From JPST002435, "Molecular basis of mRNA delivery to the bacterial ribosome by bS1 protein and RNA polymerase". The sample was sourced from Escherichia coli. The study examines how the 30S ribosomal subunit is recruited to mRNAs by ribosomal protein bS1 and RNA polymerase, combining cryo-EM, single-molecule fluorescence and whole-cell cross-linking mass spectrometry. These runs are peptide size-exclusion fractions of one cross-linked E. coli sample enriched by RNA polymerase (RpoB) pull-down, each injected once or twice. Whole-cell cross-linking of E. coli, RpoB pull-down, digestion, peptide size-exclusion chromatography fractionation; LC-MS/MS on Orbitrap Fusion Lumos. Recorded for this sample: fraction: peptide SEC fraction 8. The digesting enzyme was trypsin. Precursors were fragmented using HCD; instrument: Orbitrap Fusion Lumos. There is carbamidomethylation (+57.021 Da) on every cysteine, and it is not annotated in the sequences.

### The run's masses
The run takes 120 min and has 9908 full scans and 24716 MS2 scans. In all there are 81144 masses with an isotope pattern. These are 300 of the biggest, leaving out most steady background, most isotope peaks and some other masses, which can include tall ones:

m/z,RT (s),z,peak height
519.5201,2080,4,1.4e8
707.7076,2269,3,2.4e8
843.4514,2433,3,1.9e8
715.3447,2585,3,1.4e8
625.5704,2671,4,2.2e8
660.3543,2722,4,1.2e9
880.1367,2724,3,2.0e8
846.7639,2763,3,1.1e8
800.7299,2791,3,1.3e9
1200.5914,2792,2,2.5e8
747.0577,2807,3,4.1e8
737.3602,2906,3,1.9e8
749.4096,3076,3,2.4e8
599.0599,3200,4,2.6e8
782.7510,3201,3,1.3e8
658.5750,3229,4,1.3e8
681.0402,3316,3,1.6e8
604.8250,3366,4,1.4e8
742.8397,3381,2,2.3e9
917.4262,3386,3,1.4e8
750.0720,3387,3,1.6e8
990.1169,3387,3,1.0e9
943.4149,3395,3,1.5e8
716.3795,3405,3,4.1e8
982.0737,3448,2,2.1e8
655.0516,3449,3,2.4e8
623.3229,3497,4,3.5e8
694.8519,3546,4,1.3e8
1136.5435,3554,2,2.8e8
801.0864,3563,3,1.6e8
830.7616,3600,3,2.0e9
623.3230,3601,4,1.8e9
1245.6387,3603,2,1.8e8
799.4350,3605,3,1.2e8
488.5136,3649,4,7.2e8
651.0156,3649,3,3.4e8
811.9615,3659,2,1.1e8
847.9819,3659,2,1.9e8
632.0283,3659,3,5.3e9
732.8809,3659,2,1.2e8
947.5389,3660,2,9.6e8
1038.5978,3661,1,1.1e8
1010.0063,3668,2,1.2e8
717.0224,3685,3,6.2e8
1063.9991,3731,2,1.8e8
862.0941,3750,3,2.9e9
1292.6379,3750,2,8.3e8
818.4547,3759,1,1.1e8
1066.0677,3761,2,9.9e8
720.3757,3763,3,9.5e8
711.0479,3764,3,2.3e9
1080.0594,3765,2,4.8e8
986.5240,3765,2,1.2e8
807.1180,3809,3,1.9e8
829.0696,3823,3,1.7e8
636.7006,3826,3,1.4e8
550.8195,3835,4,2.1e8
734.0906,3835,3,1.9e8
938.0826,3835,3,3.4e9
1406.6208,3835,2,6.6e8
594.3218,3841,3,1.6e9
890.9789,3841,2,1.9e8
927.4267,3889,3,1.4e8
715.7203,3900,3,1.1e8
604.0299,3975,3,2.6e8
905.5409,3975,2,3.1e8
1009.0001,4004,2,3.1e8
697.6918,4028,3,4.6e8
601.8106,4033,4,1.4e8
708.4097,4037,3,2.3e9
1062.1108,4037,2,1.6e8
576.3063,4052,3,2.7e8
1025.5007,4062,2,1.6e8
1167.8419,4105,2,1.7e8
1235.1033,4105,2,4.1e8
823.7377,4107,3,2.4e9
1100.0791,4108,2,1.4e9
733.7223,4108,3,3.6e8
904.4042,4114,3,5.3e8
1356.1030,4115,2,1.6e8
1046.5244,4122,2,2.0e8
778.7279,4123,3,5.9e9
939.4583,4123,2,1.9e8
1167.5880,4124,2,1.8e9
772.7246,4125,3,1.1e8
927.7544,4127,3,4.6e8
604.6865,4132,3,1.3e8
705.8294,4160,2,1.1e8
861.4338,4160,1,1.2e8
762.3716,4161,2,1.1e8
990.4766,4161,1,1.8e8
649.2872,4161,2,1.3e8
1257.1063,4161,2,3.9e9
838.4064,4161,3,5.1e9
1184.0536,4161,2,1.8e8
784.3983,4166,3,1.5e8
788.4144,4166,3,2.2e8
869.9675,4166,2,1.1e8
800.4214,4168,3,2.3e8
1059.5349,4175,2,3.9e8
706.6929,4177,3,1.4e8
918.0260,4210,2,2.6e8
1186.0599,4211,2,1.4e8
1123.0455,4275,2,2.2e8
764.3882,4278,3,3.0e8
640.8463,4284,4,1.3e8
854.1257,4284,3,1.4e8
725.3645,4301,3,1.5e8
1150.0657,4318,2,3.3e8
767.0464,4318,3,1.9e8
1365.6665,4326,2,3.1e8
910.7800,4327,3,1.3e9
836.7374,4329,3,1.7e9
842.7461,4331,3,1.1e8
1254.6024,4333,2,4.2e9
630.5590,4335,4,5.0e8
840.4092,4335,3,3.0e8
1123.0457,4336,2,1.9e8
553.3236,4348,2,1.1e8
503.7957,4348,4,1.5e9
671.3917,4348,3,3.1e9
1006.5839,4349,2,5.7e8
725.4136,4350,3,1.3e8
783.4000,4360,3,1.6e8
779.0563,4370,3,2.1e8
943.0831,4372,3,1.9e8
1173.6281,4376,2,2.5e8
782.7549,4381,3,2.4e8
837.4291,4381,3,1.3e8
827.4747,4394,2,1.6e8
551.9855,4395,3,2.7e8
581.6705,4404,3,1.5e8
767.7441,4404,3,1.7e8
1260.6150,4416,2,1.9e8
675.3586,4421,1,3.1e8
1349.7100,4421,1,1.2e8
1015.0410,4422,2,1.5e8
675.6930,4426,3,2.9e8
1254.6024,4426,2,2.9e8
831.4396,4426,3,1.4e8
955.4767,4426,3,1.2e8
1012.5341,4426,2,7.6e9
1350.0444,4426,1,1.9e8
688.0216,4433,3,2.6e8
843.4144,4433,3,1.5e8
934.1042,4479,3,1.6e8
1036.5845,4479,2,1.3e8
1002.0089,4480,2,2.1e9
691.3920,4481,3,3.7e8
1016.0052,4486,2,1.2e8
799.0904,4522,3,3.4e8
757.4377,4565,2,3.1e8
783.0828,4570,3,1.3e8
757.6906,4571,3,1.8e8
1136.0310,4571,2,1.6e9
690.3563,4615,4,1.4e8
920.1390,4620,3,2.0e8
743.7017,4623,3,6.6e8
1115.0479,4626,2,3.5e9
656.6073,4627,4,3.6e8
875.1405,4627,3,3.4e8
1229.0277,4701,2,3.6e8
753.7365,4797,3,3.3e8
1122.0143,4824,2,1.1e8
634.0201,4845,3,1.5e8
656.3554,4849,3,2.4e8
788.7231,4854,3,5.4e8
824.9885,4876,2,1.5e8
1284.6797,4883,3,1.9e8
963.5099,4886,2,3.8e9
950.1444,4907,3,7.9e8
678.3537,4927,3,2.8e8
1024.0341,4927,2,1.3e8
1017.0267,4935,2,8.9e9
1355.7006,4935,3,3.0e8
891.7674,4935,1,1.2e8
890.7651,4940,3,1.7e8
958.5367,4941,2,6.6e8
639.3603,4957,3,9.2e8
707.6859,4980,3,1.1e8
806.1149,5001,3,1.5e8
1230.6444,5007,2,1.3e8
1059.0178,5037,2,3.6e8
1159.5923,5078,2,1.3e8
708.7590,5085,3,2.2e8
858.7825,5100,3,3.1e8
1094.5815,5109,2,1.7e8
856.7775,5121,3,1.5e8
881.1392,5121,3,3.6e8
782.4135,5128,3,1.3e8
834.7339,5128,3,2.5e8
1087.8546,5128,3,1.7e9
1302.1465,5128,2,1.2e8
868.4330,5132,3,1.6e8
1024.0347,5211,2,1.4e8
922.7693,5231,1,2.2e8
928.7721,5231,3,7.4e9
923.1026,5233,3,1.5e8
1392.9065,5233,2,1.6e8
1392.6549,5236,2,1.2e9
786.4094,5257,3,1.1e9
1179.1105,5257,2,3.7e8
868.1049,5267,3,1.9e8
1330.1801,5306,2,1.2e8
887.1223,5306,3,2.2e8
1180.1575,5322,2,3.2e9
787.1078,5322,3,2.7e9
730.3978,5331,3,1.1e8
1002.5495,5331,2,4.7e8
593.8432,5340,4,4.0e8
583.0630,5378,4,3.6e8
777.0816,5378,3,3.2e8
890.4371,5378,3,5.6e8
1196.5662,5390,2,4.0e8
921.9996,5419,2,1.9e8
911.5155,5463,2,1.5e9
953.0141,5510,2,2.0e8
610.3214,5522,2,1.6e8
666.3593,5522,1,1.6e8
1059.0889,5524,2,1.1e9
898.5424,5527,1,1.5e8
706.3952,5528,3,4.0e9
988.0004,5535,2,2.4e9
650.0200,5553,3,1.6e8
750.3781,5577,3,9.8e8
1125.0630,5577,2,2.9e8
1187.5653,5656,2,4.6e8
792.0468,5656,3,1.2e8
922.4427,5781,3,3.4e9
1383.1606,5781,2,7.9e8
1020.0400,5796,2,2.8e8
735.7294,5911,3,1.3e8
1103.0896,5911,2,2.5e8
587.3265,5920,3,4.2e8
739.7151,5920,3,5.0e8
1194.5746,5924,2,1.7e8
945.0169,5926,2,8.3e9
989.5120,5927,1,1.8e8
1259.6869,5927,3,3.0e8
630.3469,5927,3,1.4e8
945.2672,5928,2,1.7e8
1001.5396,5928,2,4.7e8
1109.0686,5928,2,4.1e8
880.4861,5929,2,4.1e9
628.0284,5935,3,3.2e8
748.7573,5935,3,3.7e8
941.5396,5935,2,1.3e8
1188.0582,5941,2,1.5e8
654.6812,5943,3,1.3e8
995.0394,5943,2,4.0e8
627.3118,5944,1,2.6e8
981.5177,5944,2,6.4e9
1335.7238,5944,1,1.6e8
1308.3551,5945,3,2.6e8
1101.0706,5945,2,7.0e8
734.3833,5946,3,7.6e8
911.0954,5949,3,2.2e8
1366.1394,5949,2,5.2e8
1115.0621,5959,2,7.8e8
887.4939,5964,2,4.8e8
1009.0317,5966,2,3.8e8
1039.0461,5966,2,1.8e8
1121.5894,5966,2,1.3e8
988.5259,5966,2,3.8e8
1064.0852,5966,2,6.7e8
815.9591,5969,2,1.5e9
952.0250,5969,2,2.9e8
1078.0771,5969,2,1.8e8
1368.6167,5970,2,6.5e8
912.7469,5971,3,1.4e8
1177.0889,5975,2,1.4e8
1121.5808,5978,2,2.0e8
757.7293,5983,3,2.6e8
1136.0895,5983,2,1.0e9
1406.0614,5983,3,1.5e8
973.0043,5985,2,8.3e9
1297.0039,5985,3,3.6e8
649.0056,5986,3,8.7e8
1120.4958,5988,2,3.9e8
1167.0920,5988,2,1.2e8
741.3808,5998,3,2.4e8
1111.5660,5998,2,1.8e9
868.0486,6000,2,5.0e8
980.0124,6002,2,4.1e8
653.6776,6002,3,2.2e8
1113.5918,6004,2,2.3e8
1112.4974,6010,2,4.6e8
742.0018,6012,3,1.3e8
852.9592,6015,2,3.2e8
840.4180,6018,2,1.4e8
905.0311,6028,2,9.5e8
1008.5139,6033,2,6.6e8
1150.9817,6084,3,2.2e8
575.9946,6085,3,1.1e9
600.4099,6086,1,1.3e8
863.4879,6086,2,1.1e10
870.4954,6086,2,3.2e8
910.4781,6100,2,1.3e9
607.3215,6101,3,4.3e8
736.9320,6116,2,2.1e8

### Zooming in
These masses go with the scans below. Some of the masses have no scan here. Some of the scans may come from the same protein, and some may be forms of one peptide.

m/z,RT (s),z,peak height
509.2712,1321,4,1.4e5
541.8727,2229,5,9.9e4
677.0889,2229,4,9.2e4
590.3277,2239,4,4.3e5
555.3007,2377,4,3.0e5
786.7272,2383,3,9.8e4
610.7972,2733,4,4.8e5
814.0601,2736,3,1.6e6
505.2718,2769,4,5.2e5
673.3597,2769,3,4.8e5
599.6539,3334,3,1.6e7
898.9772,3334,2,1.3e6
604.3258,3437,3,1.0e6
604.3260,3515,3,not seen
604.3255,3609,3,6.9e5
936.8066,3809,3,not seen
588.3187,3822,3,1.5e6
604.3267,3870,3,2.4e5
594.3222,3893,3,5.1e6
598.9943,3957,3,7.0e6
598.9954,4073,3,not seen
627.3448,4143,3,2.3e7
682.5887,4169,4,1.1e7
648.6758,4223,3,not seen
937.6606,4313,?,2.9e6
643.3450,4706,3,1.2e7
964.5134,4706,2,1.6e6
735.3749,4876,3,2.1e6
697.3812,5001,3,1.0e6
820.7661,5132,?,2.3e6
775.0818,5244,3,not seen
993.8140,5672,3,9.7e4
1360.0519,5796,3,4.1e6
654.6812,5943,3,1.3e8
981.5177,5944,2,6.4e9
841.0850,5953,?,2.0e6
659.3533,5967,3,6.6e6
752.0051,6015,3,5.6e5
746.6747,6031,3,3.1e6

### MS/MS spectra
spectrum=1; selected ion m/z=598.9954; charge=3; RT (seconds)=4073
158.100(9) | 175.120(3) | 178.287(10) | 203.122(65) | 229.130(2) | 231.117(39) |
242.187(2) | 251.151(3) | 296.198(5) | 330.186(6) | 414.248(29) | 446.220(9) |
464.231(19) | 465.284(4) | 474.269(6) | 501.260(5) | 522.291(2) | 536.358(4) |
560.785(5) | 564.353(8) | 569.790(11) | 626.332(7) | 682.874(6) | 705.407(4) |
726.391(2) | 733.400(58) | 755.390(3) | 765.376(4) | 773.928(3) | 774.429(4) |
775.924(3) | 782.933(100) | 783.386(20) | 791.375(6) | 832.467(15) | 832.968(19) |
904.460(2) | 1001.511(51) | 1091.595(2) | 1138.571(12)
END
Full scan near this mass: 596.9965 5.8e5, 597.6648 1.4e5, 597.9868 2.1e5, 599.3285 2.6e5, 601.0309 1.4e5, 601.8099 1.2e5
Labelled peaks: no ion series assigned
Sequences that fit: no reliable match

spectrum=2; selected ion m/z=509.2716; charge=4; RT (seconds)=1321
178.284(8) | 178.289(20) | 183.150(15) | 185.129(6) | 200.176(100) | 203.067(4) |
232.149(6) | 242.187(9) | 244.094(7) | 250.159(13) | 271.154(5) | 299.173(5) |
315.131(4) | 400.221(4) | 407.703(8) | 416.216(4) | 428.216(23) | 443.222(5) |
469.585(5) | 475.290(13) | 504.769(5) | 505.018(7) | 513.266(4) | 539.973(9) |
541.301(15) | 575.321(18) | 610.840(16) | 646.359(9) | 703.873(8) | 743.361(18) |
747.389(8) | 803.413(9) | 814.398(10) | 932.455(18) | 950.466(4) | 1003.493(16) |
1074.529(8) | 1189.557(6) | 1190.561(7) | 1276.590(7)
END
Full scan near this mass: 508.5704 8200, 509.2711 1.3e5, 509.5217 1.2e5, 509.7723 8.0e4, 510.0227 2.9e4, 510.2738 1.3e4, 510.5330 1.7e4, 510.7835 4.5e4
Labelled peaks: 646.359 y10^2 | 703.873 y11^2 | 469.585 y11^3 | 747.389 y12^2 | 541.301 b6 | 743.361 b8 | 504.769 prec-H2O^4 | 505.018 prec-NH3^4
Sequences that fit:
1) AGAELVSDVLPYE[+14.0157]EMKLR | very low
2) AGAELVSDVLPYEE[+14.0157]MKLR | very low
Same sequence; the site is what is uncertain.
From: Uncharacterized oxidoreductase YdfI (ydfI, P77260), if the peptide is right

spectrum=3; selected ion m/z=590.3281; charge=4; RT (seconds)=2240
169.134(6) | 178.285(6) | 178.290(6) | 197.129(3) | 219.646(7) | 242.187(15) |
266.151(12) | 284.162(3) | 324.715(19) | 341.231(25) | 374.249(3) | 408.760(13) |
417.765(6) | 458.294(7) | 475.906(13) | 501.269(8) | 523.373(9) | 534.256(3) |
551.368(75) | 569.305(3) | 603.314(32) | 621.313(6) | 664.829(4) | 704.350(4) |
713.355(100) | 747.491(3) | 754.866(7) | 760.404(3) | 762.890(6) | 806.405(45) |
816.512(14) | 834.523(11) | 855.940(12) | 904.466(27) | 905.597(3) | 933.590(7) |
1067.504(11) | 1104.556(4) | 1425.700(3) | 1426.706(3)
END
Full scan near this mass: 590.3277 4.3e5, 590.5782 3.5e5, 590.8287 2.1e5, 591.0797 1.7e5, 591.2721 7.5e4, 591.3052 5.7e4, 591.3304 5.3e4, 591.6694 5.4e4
Labelled peaks: 501.269 y5 | 760.404 y7 | 1104.556 y10 | 621.313 y11^2 | 664.829 y12^2 | 1425.700 y13 | 713.355 y13^2 | 475.906 y13^3 | 762.890 y14^2 | 806.405 y15^2 | 855.940 y16^2 | 904.466 y17^2 | 603.314 y17^3 | 341.231 b3 | 219.646 b4^2 | 551.368 b5 | 324.715 b6^2 | 747.491 b7 | 374.249 b7^2 | 834.523 b8 | 417.765 b8^2 | 933.590 b9 | 704.350 y13-H2O^2 | 816.512 b8-H2O | 408.760 b8-H2O^2 | 458.294 b9-H2O^2 | 523.373 a5 | 905.597 a9 | 169.134 PV-CO internal | 197.129 PV internal | 266.151 PVS-H2O internal | 284.162 PVS internal | 1426.706 y13+i
Sequences that fit:
1) RALPLPVSVPSHCALMKPAADK | high
From: Malonyl CoA-acyl carrier protein transacylase (fabD, P0AAI9)

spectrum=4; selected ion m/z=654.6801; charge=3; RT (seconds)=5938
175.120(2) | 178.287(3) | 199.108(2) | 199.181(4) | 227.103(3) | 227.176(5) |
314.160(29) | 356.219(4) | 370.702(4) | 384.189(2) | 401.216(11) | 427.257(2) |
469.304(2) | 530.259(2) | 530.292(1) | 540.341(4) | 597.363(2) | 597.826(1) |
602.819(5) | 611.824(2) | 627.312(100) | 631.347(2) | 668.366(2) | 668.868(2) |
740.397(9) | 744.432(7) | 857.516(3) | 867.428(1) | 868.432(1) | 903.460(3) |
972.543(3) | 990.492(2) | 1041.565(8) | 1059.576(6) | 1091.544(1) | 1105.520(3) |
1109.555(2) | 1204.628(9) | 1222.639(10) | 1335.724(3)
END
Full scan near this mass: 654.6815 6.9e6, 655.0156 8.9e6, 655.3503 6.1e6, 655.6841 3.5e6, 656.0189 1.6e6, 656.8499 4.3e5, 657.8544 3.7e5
Labelled peaks: 175.120 y1 | 401.216 y3 | 530.259 y4 | 627.312 y5 | 314.160 y5^2 | 740.397 y6 | 370.702 y6^2 | 903.460 y7 | 990.492 y8 | 1105.520 y9 | 868.432 y15^2 | 227.176 b2 | 356.219 b3 | 469.304 b4 | 540.341 b5 | 597.363 b6 | 744.432 b7 | 857.516 b8 | 972.543 b9 | 1059.576 b10 | 1222.639 b11 | 1335.724 b12 | 384.189 y3-NH3 | 1041.565 b10-H2O | 1204.628 b11-H2O | 199.181 a2 | 199.108 PE-CO internal | 227.103 PE internal | 427.257 LELA internal
Sequences that fit:
1) ILELAGFLDSYIPEPER | high
From: Elongation factor Tu (tufA, P0A6N3)

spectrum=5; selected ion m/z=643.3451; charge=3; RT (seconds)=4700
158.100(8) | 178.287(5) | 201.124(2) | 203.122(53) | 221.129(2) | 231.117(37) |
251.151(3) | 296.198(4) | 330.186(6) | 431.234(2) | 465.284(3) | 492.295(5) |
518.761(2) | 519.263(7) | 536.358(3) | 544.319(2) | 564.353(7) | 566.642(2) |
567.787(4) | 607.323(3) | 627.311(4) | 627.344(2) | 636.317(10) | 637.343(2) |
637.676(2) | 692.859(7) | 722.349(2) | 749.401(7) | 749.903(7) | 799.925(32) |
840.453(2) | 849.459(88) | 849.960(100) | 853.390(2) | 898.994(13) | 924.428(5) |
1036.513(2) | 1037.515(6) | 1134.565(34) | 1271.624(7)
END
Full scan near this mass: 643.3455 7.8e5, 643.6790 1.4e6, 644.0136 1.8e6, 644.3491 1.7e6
Labelled peaks: 492.295 y4 | 607.323 y5 | 722.349 y6 | 853.390 y7 | 924.428 y8 | 1037.515 y9 | 519.263 y9^2 | 1134.565 y10 | 567.787 y10^2 | 1271.624 y11 | 636.317 y11^2 | 692.859 y12^2 | 749.401 y13^2 | 799.925 y14^2 | 849.459 y15^2 | 566.642 y15^3 | 898.994 y16^2 | 231.117 b2 | 330.186 b3 | 431.234 b4 | 544.319 b5 | 627.311 y11-H2O^2 | 840.453 y15-H2O^2 | 203.122 a2 | 637.343 prec-H2O^3 | 637.676 prec-NH3^3 | 201.124 VT internal | 251.151 IH internal | 465.284 TLIH internal | 749.903 y13^2+i | 849.960 y15^2+i
Sequences that fit:
1) MVVTLIHPIAMDDGLRF | high
From: Elongation factor Tu (tufA, P0A6N3)

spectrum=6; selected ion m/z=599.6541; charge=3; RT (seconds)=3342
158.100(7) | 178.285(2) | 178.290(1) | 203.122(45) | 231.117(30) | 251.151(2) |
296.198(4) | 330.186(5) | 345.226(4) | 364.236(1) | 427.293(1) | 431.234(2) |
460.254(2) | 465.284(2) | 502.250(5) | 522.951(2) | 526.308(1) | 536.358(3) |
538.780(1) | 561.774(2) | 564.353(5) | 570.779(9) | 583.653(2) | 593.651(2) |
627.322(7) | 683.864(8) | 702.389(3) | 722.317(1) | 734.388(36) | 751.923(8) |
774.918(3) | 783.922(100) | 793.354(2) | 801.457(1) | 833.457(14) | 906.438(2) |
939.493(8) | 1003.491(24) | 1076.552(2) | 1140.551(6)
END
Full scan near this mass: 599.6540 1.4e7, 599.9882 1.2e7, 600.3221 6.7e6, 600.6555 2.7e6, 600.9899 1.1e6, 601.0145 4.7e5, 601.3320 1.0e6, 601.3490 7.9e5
Relative to scan 5, the neutral mass is about 131.07 Da lighter. The peaks in common include scan 5's b2, b3 and b4. Shifted by that mass, divided by the ion's charge: scan 5's y7 to 722.317 (y6 here), y8 to 793.354 (y7 here), y9 to 906.438 (y8 here), y10 to 1003.491 (y9 here), y10^2 to 502.250 (y9^2 here).
Labelled peaks: 345.226 y3 | 460.254 y4 | 722.317 y6 | 793.354 y7 | 906.438 y8 | 1003.491 y9 | 502.250 y9^2 | 1140.551 y10 | 570.779 y10^2 | 627.322 y11^2 | 683.864 y12^2 | 734.388 y13^2 | 783.922 y14^2 | 522.951 y14^3 | 833.457 y15^2 | 231.117 b2 | 330.186 b3 | 431.234 b4 | 939.493 y9-CH4SO | 1076.552 y10-CH4SO | 538.780 y10-CH4SO^2 | 561.774 y10-H2O^2 | 702.389 y13-CH4SO^2 | 751.923 y14-CH4SO^2 | 774.918 y14-H2O^2 | 801.457 y15-CH4SO^2 | 526.308 b5-H2O | 203.122 a2 | 593.651 prec-H2O^3 | 251.151 IH internal | 364.236 LIH internal | 427.293 VTLI internal | 465.284 TLIH internal
Sequences that fit:
1) MVVTLIHPIAM[+15.9949]DDGLR | high
From: Elongation factor Tu (tufA, P0A6N3)

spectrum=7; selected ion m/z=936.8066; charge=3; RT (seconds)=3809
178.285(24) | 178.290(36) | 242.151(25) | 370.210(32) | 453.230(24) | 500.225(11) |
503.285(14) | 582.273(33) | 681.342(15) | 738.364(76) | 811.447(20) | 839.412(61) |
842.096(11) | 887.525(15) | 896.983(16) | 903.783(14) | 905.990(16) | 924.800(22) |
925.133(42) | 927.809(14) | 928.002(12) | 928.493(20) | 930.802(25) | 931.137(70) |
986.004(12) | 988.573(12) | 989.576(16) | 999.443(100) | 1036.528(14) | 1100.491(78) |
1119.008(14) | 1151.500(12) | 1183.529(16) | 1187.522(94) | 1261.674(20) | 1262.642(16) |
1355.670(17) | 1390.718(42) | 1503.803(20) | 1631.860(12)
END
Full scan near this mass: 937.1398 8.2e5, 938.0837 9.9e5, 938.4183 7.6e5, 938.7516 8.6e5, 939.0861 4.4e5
Labelled peaks: 453.230 y3 | 582.273 y4 | 681.342 y5 | 738.364 y6 | 839.412 y7 | 999.443 y8 | 500.225 y8^2 | 1100.491 y9 | 1187.522 y10 | 903.783 y24^3 | 811.447 b15^2 | 930.802 prec-H2O^3 | 931.137 prec-NH3^3
Sequences that fit:
1) VGEEVEIVGIKET[-18.0106]QKSTCTGVEMFR | very low
2) VGEE[-18.0106]VEIVGIKETQKSTCTGVEMFR | very low
3) VGE[-18.0106]EVEIVGIKETQKSTCTGVEMFR | very low
4) VGEEVE[-18.0106]IVGIKETQKSTCTGVEMFR | very low
Same sequence; the site is what is uncertain.
From: Elongation factor Tu (tufA, P0A6N3), if the peptide is right

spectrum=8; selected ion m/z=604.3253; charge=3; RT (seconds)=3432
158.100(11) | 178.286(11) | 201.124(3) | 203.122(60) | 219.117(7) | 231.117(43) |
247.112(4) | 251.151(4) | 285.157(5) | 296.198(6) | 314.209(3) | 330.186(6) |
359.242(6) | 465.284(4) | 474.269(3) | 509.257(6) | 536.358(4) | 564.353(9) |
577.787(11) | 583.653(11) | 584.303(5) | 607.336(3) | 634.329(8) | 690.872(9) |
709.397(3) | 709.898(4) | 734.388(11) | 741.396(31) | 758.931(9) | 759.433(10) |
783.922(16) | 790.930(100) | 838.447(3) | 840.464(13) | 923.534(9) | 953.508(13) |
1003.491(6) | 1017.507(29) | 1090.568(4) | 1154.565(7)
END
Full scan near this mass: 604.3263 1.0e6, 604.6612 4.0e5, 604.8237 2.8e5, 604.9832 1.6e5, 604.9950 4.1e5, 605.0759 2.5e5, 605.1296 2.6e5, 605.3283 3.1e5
Labelled peaks: no ion series assigned
Sequences that fit: no reliable match

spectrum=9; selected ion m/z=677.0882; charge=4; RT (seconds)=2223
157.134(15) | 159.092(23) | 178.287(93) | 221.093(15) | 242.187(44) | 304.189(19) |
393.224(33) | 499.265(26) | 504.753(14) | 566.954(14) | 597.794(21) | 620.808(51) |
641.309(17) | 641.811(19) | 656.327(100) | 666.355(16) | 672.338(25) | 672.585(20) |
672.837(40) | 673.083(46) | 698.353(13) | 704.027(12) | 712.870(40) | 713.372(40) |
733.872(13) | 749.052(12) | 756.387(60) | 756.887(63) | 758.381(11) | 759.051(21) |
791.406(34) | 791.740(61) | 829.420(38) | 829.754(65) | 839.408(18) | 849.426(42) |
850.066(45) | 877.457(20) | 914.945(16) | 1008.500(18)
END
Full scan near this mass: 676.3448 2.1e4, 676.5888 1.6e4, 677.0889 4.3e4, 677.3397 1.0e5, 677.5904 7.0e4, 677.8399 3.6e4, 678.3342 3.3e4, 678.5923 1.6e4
Labelled peaks: 393.224 y7^2 | 499.265 y9^2 | 620.808 y11^2 | 656.327 y12^2 | 712.870 y13^2 | 756.387 y14^2 | 849.426 y15^2 | 914.945 y16^2 | 877.457 b8 | 1008.500 b9 | 504.753 b9^2 | 597.794 b10^2 | 641.309 b11^2 | 672.585 prec-H2O^4 | 672.837 prec-NH3^4 | 159.092 immonium W | 641.811 b11^2+i | 673.083 prec-NH3^4+i | 713.372 y13^2+i | 756.887 y14^2+i
Sequences that fit:
1) DKNHPSVVMWSIANEPDTRPQGAR | fairly high
From: Beta-glucuronidase (uidA, P05804)

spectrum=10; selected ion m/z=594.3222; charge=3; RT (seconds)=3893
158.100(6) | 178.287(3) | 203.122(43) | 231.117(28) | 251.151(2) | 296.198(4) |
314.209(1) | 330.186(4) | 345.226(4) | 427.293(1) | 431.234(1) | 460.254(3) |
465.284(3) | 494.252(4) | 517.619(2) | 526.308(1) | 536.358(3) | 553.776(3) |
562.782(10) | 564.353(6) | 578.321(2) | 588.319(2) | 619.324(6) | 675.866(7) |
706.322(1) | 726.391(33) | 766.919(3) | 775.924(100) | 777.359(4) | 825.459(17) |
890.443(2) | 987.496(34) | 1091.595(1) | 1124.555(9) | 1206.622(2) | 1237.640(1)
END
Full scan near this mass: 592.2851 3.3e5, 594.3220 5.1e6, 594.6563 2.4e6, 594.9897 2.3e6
Relative to scan 6, this peptide measures about 16.00 Da lighter. The peaks in common include scan 6's b2, b3, b4, y3 and y4. Moved by the same mass, divided by the ion's charge: that scan's y6 to 706.322, y7 to 777.359, y8 to 890.443, y9 to 987.496, y9^2 to 494.252.
Labelled peaks: 345.226 y3 | 460.254 y4 | 706.322 y6 | 777.359 y7 | 890.443 y8 | 987.496 y9 | 494.252 y9^2 | 1124.555 y10 | 562.782 y10^2 | 1237.640 y11 | 619.324 y11^2 | 675.866 y12^2 | 726.391 y13^2 | 775.924 y14^2 | 517.619 y14^3 | 825.459 y15^2 | 231.117 b2 | 330.186 b3 | 431.234 b4 | 553.776 y10-H2O^2 | 766.919 y14-H2O^2 | 526.308 b5-H2O | 203.122 a2 | 588.319 prec-H2O^3 | 251.151 IH internal | 296.198 VTL-H2O internal | 314.209 VTL internal | 427.293 VTLI internal | 465.284 TLIH internal
Sequences that fit:
1) MVVTLIHPIAMDDGLR | high
From: Elongation factor Tu (tufA, P0A6N3)

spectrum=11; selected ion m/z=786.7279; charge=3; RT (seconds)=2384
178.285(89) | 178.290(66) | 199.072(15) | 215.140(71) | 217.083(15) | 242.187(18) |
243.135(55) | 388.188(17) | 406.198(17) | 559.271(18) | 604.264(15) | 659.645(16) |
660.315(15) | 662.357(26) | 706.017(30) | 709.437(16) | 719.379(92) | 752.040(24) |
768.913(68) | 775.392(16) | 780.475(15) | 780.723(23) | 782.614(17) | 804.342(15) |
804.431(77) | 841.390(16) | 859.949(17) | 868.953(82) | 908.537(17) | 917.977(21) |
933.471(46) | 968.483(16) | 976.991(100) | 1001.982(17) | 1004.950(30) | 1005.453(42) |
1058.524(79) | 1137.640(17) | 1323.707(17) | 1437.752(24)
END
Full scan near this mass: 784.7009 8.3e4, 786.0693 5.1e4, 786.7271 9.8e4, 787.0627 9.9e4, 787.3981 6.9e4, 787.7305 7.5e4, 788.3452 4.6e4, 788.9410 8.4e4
Labelled peaks: 709.437 y6 | 780.475 y7 | 908.537 y8 | 1137.640 y10 | 1323.707 y12 | 662.357 y12^2 | 1437.752 y13 | 719.379 y13^2 | 768.913 y14^2 | 804.431 y15^2 | 868.953 y16^2 | 933.471 y17^2 | 976.991 y18^2 | 1058.524 y19^2 | 706.017 y19^3 | 243.135 b2 | 406.198 b3 | 242.187 y2-H2O | 859.949 y16-H2O^2 | 968.483 y18-NH3^2 | 388.188 b3-H2O | 604.264 b5-H2O | 804.342 b7-H2O | 215.140 a2 | 780.723 prec-H2O^3 | 199.072 SE-H2O internal | 217.083 SE internal
Sequences that fit:
1) ELYSEEAVNGETQQAHLQAIK | high
From: Beta-glucuronidase (uidA, P05804)

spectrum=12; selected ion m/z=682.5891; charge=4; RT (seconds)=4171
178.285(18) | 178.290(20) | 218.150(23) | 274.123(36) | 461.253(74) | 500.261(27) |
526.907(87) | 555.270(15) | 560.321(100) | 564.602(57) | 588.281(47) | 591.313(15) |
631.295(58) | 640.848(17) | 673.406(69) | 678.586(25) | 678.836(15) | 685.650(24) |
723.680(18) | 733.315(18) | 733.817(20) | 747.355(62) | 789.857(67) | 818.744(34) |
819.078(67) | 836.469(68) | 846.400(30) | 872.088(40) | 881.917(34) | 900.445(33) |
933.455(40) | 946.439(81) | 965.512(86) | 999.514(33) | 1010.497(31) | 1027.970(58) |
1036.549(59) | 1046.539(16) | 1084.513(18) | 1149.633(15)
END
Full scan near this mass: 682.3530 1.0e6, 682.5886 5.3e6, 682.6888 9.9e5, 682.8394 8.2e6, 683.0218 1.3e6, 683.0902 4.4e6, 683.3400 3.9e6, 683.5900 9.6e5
Labelled peaks: 218.150 y2 | 461.253 y4 | 560.321 y5 | 673.406 y6 | 836.469 y7 | 965.512 y8 | 1036.549 y9 | 1149.633 y10 | 1010.497 y17^2 | 818.744 y21^3 | 872.088 y22^3 | 274.123 b2 | 789.857 b13^2 | 526.907 b13^3 | 846.400 b14^2 | 564.602 b14^3 | 881.917 b15^2 | 588.281 b15^3 | 946.439 b16^2 | 631.295 b16^3 | 1027.970 b17^2 | 685.650 b17^3 | 1084.513 b18^2 | 819.078 y21^3+i
Sequences that fit:
1) ICSIPHPSYHEEQLAEYIVGWAK | high
From: Cytosol non-specific dipeptidase (pepD, P15288)
Apparently also in the isolation window: DRVEDATLVLSVGDEVEAK, charge 3, m/z 682.35; its peaks: 747.355 y7 | 900.445 b8 | 933.455 y9 | 999.514 b9 | 1046.539 y10

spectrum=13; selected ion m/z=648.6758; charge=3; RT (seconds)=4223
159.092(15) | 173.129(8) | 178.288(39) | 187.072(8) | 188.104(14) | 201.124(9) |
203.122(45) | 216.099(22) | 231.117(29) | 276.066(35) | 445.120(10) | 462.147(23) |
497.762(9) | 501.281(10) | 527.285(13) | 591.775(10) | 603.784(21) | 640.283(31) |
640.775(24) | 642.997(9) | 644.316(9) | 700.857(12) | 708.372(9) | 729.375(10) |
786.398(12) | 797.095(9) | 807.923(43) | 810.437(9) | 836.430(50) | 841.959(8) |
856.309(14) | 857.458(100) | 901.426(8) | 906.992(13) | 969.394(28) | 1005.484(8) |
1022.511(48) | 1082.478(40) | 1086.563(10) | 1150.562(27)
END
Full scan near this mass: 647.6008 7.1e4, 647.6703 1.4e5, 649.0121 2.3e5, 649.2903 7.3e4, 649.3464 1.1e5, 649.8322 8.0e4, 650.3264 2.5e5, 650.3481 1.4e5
Relative to scan 5, this peptide measures about 15.99 Da heavier. Recurring here: scan 5's b2. Shifted by that mass, divided by the ion's charge: that scan's y10 to 1150.562, y11^2 to 644.316, y12^2 to 700.857, y14^2 to 807.923, y15^2 to 857.458.
Labelled peaks: 1150.562 y10 | 644.316 y11^2 | 700.857 y12^2 | 807.923 y14^2 | 857.458 y15^2 | 906.992 y16^2 | 231.117 b2 | 1086.563 y10-CH4SO | 203.122 a2 | 642.997 prec-NH3^3
Sequences that fit:
1) MVVTLIHPIAM[+15.9949]DDGLRF | fairly high
From: Elongation factor Tu (tufA, P0A6N3)

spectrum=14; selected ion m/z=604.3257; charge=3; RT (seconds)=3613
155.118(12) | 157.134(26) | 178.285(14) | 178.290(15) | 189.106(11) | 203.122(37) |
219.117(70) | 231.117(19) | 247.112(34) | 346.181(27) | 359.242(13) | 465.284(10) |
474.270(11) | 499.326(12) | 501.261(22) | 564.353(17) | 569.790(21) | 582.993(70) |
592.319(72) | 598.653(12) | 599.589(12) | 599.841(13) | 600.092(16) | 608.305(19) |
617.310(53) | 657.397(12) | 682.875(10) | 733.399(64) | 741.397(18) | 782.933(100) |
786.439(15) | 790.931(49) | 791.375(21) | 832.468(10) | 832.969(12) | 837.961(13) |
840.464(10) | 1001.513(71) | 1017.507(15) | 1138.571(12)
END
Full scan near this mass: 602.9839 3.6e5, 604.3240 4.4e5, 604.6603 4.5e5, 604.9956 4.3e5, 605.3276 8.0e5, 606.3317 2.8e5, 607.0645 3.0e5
Labelled peaks: no ion series assigned
Sequences that fit: no peptide assigned

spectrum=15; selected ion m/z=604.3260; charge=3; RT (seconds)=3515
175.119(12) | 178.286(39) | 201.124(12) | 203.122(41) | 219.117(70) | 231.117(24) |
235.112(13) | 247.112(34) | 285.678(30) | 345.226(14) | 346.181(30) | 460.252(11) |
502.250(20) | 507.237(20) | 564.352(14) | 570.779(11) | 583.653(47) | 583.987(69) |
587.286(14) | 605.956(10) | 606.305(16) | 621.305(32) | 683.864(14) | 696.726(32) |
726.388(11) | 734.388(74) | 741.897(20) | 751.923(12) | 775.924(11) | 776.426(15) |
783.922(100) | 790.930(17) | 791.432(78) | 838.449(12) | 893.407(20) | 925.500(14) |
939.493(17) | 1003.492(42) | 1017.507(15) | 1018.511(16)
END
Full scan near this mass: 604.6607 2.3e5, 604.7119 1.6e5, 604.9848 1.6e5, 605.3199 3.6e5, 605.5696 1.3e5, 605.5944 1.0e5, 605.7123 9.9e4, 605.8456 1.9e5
Labelled peaks: no ion series assigned
Sequences that fit: none found

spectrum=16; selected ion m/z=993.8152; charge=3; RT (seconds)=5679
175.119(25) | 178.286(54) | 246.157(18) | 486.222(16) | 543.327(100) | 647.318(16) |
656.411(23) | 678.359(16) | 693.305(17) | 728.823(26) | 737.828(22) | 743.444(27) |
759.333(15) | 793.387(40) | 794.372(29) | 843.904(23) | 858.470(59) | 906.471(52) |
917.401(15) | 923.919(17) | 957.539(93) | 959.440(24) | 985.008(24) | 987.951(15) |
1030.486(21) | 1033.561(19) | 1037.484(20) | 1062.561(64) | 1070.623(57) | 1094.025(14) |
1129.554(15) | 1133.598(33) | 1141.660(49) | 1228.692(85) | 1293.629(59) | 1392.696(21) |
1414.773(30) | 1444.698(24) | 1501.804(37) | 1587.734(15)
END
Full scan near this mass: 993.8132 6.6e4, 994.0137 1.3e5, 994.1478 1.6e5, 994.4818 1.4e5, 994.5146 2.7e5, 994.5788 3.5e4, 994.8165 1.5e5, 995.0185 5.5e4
Labelled peaks: 175.119 y1 | 678.359 y6 | 793.387 y7 | 906.471 y8 | 1062.561 y10 | 1133.598 y11 | 1293.629 y12 | 647.318 y12^2 | 1392.696 y13 | 737.828 b15^2 | 1587.734 b16 | 794.372 b16^2 | 843.904 b17^2 | 923.919 b18^2 | 959.440 b19^2 | 987.951 b20^2 | 1037.484 b21^2 | 1094.025 b22^2 | 693.305 b14-H2O^2 | 728.823 b15-H2O^2
Sequences that fit:
1) APAMMAGHSLGEYSALVCAGVIDFADAVR | fairly high
From: Malonyl CoA-acyl carrier protein transacylase (fabD, P0AAI9)

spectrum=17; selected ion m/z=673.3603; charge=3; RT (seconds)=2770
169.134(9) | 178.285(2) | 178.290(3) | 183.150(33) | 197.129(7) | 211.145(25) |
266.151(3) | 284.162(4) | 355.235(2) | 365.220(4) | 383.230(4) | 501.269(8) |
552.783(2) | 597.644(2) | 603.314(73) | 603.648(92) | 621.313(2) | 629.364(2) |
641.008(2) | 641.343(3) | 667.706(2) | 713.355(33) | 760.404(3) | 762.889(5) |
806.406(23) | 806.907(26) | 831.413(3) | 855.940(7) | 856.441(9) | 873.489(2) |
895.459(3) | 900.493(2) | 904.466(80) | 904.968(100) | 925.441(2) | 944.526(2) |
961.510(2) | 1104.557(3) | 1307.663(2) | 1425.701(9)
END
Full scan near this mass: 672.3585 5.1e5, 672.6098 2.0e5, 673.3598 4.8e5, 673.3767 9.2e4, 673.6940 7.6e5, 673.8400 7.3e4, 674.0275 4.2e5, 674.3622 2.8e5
Compared with scan 3, this peptide measures about 340.22 Da lighter. The peaks in common include that scan's y11^2, y13, y13^2, y14^2, y15^2, y16^2, y17^2 and y17^3. Moved by the same mass: scan 3's b5 to 211.145 (b2 here).
Labelled peaks: 501.269 y5 | 629.364 y6 | 760.404 y7 | 873.489 y8 | 944.526 y9 | 1104.557 y10 | 552.783 y10^2 | 621.313 y11^2 | 1425.701 y13 | 713.355 y13^2 | 762.889 y14^2 | 806.406 y15^2 | 855.940 y16^2 | 904.466 y17^2 | 603.314 y17^3 | 641.008 y18^3 | 211.145 b2 | 895.459 y17-H2O^2 | 183.150 a2 | 169.134 PV-CO internal | 197.129 PV internal | 266.151 PVS-H2O internal | 284.162 PVS internal | 383.230 PVSV internal | 603.648 y17^3+i | 641.343 y18^3+i | 806.907 y15^2+i | 856.441 y16^2+i | 904.968 y17^2+i
Sequences that fit:
1) PLPVSVPSHCALMKPAADK | high
From: Malonyl CoA-acyl carrier protein transacylase (fabD, P0AAI9)

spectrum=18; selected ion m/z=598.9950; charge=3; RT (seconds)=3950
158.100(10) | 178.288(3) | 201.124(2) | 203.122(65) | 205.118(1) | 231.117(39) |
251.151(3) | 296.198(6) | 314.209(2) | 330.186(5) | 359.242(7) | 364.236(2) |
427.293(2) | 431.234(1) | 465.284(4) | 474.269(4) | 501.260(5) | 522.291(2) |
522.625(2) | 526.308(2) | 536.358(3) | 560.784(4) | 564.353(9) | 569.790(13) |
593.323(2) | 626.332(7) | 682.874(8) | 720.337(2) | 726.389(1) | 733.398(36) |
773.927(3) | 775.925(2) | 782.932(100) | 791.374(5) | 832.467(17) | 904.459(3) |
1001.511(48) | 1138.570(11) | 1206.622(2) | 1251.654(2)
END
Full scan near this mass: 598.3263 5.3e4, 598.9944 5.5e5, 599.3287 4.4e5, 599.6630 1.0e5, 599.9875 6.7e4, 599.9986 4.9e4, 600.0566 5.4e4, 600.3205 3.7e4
Compared with scan 10, the neutral mass is about 14.02 Da heavier. Shared peaks include that scan's b2, b3 and b4. Moved by the same mass: scan 10's y3 to 359.242, y4 to 474.269, y6 to 720.337, y7 to 791.374, y8 to 904.459.
Labelled peaks: 359.242 y3 | 474.269 y4 | 720.337 y6 | 791.374 y7 | 904.459 y8 | 1001.511 y9 | 501.260 y9^2 | 1138.570 y10 | 569.790 y10^2 | 1251.654 y11 | 626.332 y11^2 | 682.874 y12^2 | 733.398 y13^2 | 782.932 y14^2 | 522.291 y14^3 | 832.467 y15^2 | 231.117 b2 | 330.186 b3 | 431.234 b4 | 560.784 y10-H2O^2 | 773.927 y14-H2O^2 | 526.308 b5-H2O | 203.122 a2 | 593.323 prec-NH3^3 | 201.124 VT internal | 251.151 IH internal | 296.198 VTL-H2O internal | 314.209 VTL internal | 364.236 LIH internal | 427.293 VTLI internal | 465.284 TLIH internal | 522.625 y14^3+i
Sequences that fit:
1) MVVTLIHPIAMDDGLR[+14.0157] | medium
2) MVVTLIHPIAMDD[+14.0157]GLR | very low
Same sequence; the site is what is uncertain.
From: Elongation factor Tu (tufA, P0A6N3)

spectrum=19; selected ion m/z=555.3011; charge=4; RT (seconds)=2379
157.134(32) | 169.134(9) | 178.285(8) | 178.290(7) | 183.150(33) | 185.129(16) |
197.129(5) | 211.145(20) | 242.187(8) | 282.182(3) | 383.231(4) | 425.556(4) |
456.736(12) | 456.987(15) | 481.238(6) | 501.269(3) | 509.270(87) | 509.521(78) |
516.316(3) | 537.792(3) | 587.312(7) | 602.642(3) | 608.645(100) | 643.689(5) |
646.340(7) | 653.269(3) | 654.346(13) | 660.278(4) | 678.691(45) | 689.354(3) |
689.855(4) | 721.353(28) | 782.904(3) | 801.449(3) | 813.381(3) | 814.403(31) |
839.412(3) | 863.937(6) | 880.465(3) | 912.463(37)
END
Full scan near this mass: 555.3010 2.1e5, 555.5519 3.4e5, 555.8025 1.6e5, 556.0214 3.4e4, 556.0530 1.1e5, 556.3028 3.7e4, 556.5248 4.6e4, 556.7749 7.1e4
Labelled peaks: 501.269 y5 | 721.353 y13^2 | 481.238 y13^3 | 814.403 y15^2 | 863.937 y16^2 | 912.463 y17^2 | 608.645 y17^3 | 646.340 y18^3 | 678.691 y19^3 | 509.270 y19^4 | 185.129 b2 | 282.182 b3 | 689.354 y13-CH4SO^2 | 880.465 y17-CH4SO^2 | 157.134 a2 | 169.134 PV-CO internal | 183.150 LP-CO internal | 197.129 PV internal | 211.145 LP internal | 383.231 PVSV internal | 509.521 y19^4+i | 689.855 y13-CH4SO^2+i
Sequences that fit:
1) ALPLPVSVPSHCALM[+15.9949]KPAADK | fairly high
From: Malonyl CoA-acyl carrier protein transacylase (fabD, P0AAI9)

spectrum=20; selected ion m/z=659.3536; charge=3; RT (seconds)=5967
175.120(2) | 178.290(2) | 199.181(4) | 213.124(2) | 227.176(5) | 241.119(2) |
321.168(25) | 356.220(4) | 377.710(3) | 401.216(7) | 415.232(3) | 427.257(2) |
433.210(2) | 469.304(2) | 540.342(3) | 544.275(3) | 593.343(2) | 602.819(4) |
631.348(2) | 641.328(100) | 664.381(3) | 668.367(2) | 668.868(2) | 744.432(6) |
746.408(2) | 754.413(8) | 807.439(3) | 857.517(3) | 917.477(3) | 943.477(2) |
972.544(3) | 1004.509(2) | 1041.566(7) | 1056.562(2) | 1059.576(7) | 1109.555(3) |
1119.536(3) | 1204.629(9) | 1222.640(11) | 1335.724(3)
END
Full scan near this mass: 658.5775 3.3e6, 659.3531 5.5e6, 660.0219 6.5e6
Compared with scan 4, the neutral mass is about 14.02 Da heavier. The peaks in common include scan 4's b7, b8, b9, b10, b11, b12, y1 and y3. Shifted by that mass, divided by the ion's charge: that scan's y4 to 544.275, y5 to 641.328, y5^2 to 321.168, y6 to 754.413, y6^2 to 377.710.
Labelled peaks: 175.120 y1 | 401.216 y3 | 544.275 y4 | 641.328 y5 | 321.168 y5^2 | 754.413 y6 | 377.710 y6^2 | 917.477 y7 | 1004.509 y8 | 1119.536 y9 | 227.176 b2 | 356.220 b3 | 469.304 b4 | 540.342 b5 | 744.432 b7 | 857.517 b8 | 972.544 b9 | 1059.576 b10 | 1222.640 b11 | 1335.724 b12 | 1041.566 b10-H2O | 1204.629 b11-H2O | 199.181 a2 | 213.124 PE[+14.0157]-CO internal | 241.119 PE[+14.0157] internal | 427.257 LELA internal | 433.210 GFLD internal
Sequences that fit:
1) ILELAGFLDSYIPE[+14.0157]PER | medium
2) ILELAGFLDSYIPEPE[+14.0157]R | very low
Same sequence; the site is what is uncertain.
From: Elongation factor Tu (tufA, P0A6N3)

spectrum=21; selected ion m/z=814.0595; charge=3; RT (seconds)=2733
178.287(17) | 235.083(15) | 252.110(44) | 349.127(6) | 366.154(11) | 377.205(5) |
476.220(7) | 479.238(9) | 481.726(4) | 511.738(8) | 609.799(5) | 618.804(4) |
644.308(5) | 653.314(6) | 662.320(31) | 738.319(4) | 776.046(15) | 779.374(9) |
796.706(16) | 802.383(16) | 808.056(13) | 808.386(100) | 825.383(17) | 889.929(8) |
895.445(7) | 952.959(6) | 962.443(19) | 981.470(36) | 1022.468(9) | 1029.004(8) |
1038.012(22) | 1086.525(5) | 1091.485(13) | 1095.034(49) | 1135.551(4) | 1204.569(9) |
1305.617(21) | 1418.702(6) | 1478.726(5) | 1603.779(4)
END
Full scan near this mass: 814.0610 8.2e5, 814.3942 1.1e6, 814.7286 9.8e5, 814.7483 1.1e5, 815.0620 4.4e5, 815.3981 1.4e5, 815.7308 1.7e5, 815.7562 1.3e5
Labelled peaks: 377.205 y3 | 662.320 y6 | 825.383 y7 | 962.443 y8 | 481.726 y8^2 | 1091.485 y9 | 1204.569 y10 | 1305.617 y11 | 653.314 y11^2 | 1418.702 y12 | 1603.779 y14 | 895.445 y16^2 | 952.959 y17^2 | 981.470 y18^2 | 1038.012 y19^2 | 1095.034 y20^2 | 776.046 y21^3 | 252.110 b2 | 366.154 b3 | 479.238 b4 | 738.319 b7 | 476.220 b9^2 | 1022.468 b10 | 511.738 b10^2 | 1135.551 b11 | 618.804 b12^2 | 1478.726 b14 | 889.929 b16^2 | 644.308 y6-H2O | 1029.004 y19-H2O^2 | 1086.525 y20-NH3^2 | 235.083 b2-NH3 | 349.127 b3-NH3 | 609.799 b12-H2O^2 | 808.056 prec-H2O^3
Sequences that fit:
1) NHNLGDSVNALTLEHYPGMTEK | high
From: Molybdopterin synthase catalytic subunit (moaE, P30749)

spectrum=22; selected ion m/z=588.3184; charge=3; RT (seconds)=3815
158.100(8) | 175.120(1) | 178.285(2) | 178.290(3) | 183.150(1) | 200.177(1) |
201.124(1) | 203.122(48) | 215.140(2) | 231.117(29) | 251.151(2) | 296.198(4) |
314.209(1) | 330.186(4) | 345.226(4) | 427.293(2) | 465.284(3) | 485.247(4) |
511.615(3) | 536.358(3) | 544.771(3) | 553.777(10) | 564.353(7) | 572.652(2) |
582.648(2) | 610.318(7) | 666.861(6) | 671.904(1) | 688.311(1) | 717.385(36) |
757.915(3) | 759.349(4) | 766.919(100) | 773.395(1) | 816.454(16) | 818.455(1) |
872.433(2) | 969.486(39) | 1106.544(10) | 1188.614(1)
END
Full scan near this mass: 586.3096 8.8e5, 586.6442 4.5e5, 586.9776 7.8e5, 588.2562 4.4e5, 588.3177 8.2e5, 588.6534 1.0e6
Labelled peaks: 175.120 y1 | 345.226 y3 | 688.311 y6 | 759.349 y7 | 872.433 y8 | 969.486 y9 | 485.247 y9^2 | 1106.544 y10 | 553.777 y10^2 | 610.318 y11^2 | 666.861 y12^2 | 717.385 y13^2 | 766.919 y14^2 | 511.615 y14^3 | 816.454 y15^2 | 231.117 b2 | 330.186 b3 | 544.771 y10-H2O^2 | 757.915 y14-H2O^2 | 203.122 a2 | 582.648 prec-NH3^3 | 201.124 VT internal | 215.140 TL internal | 251.151 IH internal | 296.198 VTL-H2O internal | 314.209 VTL internal | 427.293 VTLI internal | 465.284 TLIH internal
Sequences that fit:
1) MVVTLIHPIAMD[-18.0106]DGLR | low
2) MVVTLIHPIAMDD[-18.0106]GLR | low
Same sequence; the site is what is uncertain.
From: Elongation factor Tu (tufA, P0A6N3)

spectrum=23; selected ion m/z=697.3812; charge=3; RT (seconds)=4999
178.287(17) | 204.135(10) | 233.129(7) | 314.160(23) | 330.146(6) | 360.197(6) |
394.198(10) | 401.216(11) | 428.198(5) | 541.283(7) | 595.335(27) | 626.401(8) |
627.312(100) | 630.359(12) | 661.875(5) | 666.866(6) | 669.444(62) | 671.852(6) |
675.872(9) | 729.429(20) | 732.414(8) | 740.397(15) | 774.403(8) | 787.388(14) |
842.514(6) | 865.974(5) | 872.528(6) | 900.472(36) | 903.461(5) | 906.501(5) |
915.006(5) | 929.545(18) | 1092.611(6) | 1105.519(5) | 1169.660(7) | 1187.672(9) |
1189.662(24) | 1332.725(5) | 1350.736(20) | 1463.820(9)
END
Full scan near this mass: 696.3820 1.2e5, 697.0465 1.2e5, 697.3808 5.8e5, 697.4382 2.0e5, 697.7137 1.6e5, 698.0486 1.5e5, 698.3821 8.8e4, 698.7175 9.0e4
Relative to scan 4, the neutral mass is about 128.10 Da heavier. The peaks in common include scan 4's y3, y5, y5^2, y6, y7 and y9. Moved by the same mass: that scan's b7 to 872.528 (b8 here), b10 to 1187.672 (b11 here), b11 to 1350.736 (b12 here), b12 to 1463.820 (b13 here).
Labelled peaks: 401.216 y3 | 627.312 y5 | 314.160 y5^2 | 740.397 y6 | 903.461 y7 | 1105.519 y9 | 872.528 b8 | 1187.672 b11 | 1350.736 b12 | 675.872 b12^2 | 1463.820 b13 | 732.414 b13^2 | 1169.660 b11-H2O | 1332.725 b12-H2O | 666.866 b12-H2O^2
Sequences that fit:
1) KILELAGFLDSYIPEPER | fairly high
From: Elongation factor Tu (tufA, P0A6N3)

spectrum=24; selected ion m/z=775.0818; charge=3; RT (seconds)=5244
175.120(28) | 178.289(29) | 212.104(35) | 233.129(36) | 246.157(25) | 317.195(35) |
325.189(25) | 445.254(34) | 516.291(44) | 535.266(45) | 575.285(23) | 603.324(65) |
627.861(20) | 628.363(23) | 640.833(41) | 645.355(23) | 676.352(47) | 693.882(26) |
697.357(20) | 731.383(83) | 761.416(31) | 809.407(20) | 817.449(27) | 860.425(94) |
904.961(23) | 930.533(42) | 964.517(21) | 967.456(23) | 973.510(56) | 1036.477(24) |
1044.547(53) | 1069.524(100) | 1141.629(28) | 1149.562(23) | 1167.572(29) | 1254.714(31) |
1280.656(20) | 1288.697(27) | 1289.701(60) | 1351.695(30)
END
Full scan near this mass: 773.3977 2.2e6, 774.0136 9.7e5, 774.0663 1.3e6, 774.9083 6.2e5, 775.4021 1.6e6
Labelled peaks: 809.407 y7 | 1069.524 y9 | 535.266 y9^2 | 697.357 y12^2 | 817.449 b7 | 930.533 b8 | 1141.629 b10 | 1254.714 b11 | 627.861 b11^2 | 973.510 b17-NH3^2 | 325.189 LPN internal | 628.363 b11^2+i
Sequences that fit:
1) KFELGLELPNLPYYIDGDVK | low

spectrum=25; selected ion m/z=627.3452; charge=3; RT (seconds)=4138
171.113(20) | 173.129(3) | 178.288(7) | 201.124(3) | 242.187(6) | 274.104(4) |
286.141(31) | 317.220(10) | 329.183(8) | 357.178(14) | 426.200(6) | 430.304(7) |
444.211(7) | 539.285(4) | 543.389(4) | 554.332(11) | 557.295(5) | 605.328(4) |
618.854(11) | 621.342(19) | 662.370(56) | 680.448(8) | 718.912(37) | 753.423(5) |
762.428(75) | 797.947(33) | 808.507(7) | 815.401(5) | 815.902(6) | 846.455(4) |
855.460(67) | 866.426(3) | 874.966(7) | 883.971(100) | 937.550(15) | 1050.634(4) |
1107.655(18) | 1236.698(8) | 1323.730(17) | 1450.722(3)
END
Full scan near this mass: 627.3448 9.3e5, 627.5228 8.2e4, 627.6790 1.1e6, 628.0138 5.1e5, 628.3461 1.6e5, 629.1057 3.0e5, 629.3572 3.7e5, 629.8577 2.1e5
Labelled peaks: 317.220 y3 | 430.304 y4 | 543.389 y5 | 680.448 y6 | 808.507 y7 | 937.550 y8 | 1050.634 y9 | 1107.655 y10 | 554.332 y10^2 | 1236.698 y11 | 618.854 y11^2 | 1323.730 y12 | 662.370 y12^2 | 718.912 y13^2 | 762.428 y14^2 | 797.947 y15^2 | 855.460 y16^2 | 883.971 y17^2 | 171.113 b2 | 286.141 b3 | 357.178 b4 | 444.211 b5 | 557.295 b6 | 1450.722 b14 | 242.187 y2-H2O | 753.423 y14-H2O^2 | 846.455 y16-H2O^2 | 874.966 y17-H2O^2 | 426.200 b5-H2O | 539.285 b6-H2O | 329.183 a4 | 621.342 prec-H2O^3 | 173.129 SL-CO internal | 201.124 SL internal | 274.104 DAS internal
Sequences that fit:
1) LGDASLSEGLEQHLLGLK | high
From: FKBP-type 16 kDa peptidyl-prolyl cis-trans isomerase (fkpB, P0AEM2)

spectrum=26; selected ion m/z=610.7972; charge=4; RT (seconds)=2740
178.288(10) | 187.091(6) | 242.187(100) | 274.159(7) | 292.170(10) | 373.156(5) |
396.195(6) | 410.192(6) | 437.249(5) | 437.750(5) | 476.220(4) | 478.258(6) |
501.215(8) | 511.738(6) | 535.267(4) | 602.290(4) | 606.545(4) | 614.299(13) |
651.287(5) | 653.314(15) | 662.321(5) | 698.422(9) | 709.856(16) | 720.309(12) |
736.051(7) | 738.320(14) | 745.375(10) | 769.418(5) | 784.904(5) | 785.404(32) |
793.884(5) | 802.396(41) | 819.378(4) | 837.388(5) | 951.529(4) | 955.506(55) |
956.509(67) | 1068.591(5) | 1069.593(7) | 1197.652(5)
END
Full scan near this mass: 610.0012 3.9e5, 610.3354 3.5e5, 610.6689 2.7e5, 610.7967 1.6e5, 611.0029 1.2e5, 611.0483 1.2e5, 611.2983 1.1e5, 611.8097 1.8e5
Same neutral mass as scan 21, at another charge and at about the same time. The peaks in common include scan 21's b7, b9^2, b10^2, y6 and y11^2.
Labelled peaks: 662.321 y6 | 653.314 y11^2 | 709.856 y12^2 | 745.375 y13^2 | 802.396 y14^2 | 535.267 y14^3 | 651.287 b6 | 738.320 b7 | 837.388 b8 | 476.220 b9^2 | 511.738 b10^2 | 793.884 y14-NH3^2 | 720.309 b7-H2O | 819.378 b8-H2O | 410.192 b8-H2O^2 | 606.545 prec-NH3^4
Sequences that fit:
1) NHNLGDSVNALTLEHYPGMTEK | fairly high
From: Molybdopterin synthase catalytic subunit (moaE, P30749)

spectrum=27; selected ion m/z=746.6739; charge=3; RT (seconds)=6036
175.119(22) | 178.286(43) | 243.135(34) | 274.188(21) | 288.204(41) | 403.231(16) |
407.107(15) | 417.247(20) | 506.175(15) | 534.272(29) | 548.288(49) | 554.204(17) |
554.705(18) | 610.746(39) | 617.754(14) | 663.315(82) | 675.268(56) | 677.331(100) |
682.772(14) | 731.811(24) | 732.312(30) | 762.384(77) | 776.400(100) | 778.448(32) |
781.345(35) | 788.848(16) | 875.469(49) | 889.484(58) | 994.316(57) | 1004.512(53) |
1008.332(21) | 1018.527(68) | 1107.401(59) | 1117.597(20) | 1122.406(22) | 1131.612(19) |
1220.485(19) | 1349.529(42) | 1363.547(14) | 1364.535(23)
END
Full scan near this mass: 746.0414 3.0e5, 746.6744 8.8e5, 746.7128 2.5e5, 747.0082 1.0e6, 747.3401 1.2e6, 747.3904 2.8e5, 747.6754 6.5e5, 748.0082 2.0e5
Labelled peaks: 175.119 y1 | 274.188 y2 | 417.247 y3 | 548.288 y4 | 677.331 y5 | 776.400 y6 | 889.484 y7 | 1018.527 y8 | 1131.612 y9 | 407.107 b3 | 506.175 b4 | 994.316 b8 | 1107.401 b9 | 1220.485 b10 | 1349.529 b11 | 243.135 EL internal
Sequences that fit:
1) CDMVDDEELLELVEME[+14.0157]VR | low
2) CDMVDDEELLELVE[+14.0157]MEVR | very low
Same sequence; the site is what is uncertain.
From: Elongation factor Tu (tufA, P0A6N3)

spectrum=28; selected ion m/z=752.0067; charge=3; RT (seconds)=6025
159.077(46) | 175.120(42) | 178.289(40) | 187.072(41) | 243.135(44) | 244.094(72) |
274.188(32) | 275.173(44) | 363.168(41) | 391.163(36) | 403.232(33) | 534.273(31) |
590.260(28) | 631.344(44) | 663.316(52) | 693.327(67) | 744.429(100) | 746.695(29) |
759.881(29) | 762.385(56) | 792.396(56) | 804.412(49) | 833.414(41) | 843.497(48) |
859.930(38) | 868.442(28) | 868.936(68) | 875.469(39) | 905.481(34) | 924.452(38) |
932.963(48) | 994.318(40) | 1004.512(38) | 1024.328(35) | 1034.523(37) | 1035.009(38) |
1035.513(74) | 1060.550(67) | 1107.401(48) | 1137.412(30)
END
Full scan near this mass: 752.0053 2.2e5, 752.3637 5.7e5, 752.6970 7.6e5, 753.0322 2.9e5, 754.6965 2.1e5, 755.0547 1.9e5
Labelled peaks: 175.120 y1 | 274.188 y2 | 403.232 y3 | 693.327 y5 | 792.396 y6 | 905.481 y7 | 1034.523 y8 | 924.452 y15^2 | 994.318 b8 | 1107.401 b9
Sequences that fit:
1) CDMVDDEELLELVE[+14.0157]M[+15.9949]EVR | fairly high
2) CDMVDDEELLELVEM[+15.9949]E[+14.0157]VR | very low
Same sequence; the site is what is uncertain.
From: Elongation factor Tu (tufA, P0A6N3)

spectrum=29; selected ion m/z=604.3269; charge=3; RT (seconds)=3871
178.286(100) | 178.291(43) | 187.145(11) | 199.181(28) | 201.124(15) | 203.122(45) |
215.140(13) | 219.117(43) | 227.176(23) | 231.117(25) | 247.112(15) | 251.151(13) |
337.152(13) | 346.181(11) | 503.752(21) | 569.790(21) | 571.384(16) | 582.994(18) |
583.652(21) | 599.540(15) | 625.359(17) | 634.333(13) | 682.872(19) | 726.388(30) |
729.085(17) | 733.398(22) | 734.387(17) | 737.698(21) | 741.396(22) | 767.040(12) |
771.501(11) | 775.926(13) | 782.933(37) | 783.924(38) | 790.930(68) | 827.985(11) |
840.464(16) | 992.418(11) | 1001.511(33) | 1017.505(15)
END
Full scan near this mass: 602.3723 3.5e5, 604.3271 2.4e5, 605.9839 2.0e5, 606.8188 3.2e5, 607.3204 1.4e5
Labelled peaks: no ion series assigned
Sequences that fit: not identified

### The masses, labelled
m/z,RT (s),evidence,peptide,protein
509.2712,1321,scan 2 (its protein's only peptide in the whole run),AGAELVSDVLPYE[+14.0157]EMKLR (only a guess),"ydfI, if the peptide is right (rests on one peptide)"
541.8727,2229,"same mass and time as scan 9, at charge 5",DKNHPSVVMWSIANEPDTRPQGAR,uidA
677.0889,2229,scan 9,DKNHPSVVMWSIANEPDTRPQGAR,uidA
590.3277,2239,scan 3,RALPLPVSVPSHCALMKPAADK,fabD
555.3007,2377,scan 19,ALPLPVSVPSHCALM[+15.9949]KPAADK,fabD
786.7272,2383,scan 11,ELYSEEAVNGETQQAHLQAIK,uidA
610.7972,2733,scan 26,NHNLGDSVNALTLEHYPGMTEK,moaE
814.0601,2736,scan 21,NHNLGDSVNALTLEHYPGMTEK,moaE
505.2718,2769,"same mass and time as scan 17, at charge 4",PLPVSVPSHCALMKPAADK,fabD
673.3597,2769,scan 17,PLPVSVPSHCALMKPAADK,fabD
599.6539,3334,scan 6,MVVTLIHPIAM[+15.9949]DDGLR,tufA
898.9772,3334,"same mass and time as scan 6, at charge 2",MVVTLIHPIAM[+15.9949]DDGLR,tufA
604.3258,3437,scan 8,unlabelled,-
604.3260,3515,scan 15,unlabelled,-
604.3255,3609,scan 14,unlabelled,-
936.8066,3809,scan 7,VGEEVEIVGIKET[-18.0106]QKSTCTGVEMFR (only a guess),"tufA, if the peptide is right"
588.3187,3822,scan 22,MVVTLIHPIAMD[-18.0106]DGLR (site uncertain),tufA
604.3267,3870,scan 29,unlabelled,-
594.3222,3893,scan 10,MVVTLIHPIAMDDGLR,tufA
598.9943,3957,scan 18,MVVTLIHPIAMDDGLR[+14.0157] (site uncertain),tufA
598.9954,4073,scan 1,unlabelled,-
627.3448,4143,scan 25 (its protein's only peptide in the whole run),LGDASLSEGLEQHLLGLK,fkpB (rests on one peptide)
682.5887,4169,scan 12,ICSIPHPSYHEEQLAEYIVGWAK,pepD
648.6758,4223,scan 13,MVVTLIHPIAM[+15.9949]DDGLRF,tufA
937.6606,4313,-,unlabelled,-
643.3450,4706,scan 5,MVVTLIHPIAMDDGLRF,tufA
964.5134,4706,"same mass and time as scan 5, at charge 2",MVVTLIHPIAMDDGLRF,tufA
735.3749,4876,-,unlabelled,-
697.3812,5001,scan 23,KILELAGFLDSYIPEPER,tufA
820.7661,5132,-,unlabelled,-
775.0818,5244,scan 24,KFELGLELPNLPYYIDGDVK (only a guess),-
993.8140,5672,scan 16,APAMMAGHSLGEYSALVCAGVIDFADAVR,fabD
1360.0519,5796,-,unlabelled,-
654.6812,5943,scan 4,ILELAGFLDSYIPEPER,tufA
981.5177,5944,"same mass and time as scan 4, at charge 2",ILELAGFLDSYIPEPER,tufA
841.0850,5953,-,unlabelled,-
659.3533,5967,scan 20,ILELAGFLDSYIPE[+14.0157]PER (site uncertain),tufA
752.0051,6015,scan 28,CDMVDDEELLELVE[+14.0157]M[+15.9949]EVR (site uncertain),tufA
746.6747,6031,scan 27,CDMVDDEELLELVEME[+14.0157]VR (site uncertain),tufA

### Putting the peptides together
- Scans 3, 16, 17 and 19: 4 peptides of Malonyl CoA-acyl carrier protein transacylase (fabD, P0AAI9). These scans cover residues 84-112 and 190-211 of its 309 residues.
- Scans 4, 5, 6, 10, 13, 18, 20, 22, 23, 27 and 28: 5 peptides of Elongation factor Tu (tufA, P0A6N3). These scans cover residues 138-155, 188-205 and 359-375 of its 394 residues. Scan 7 may belong here too.
- Scans 9 and 11: 2 peptides of Beta-glucuronidase (uidA, P05804). These scans cover residues 373-393 and 399-422 of its 603 residues.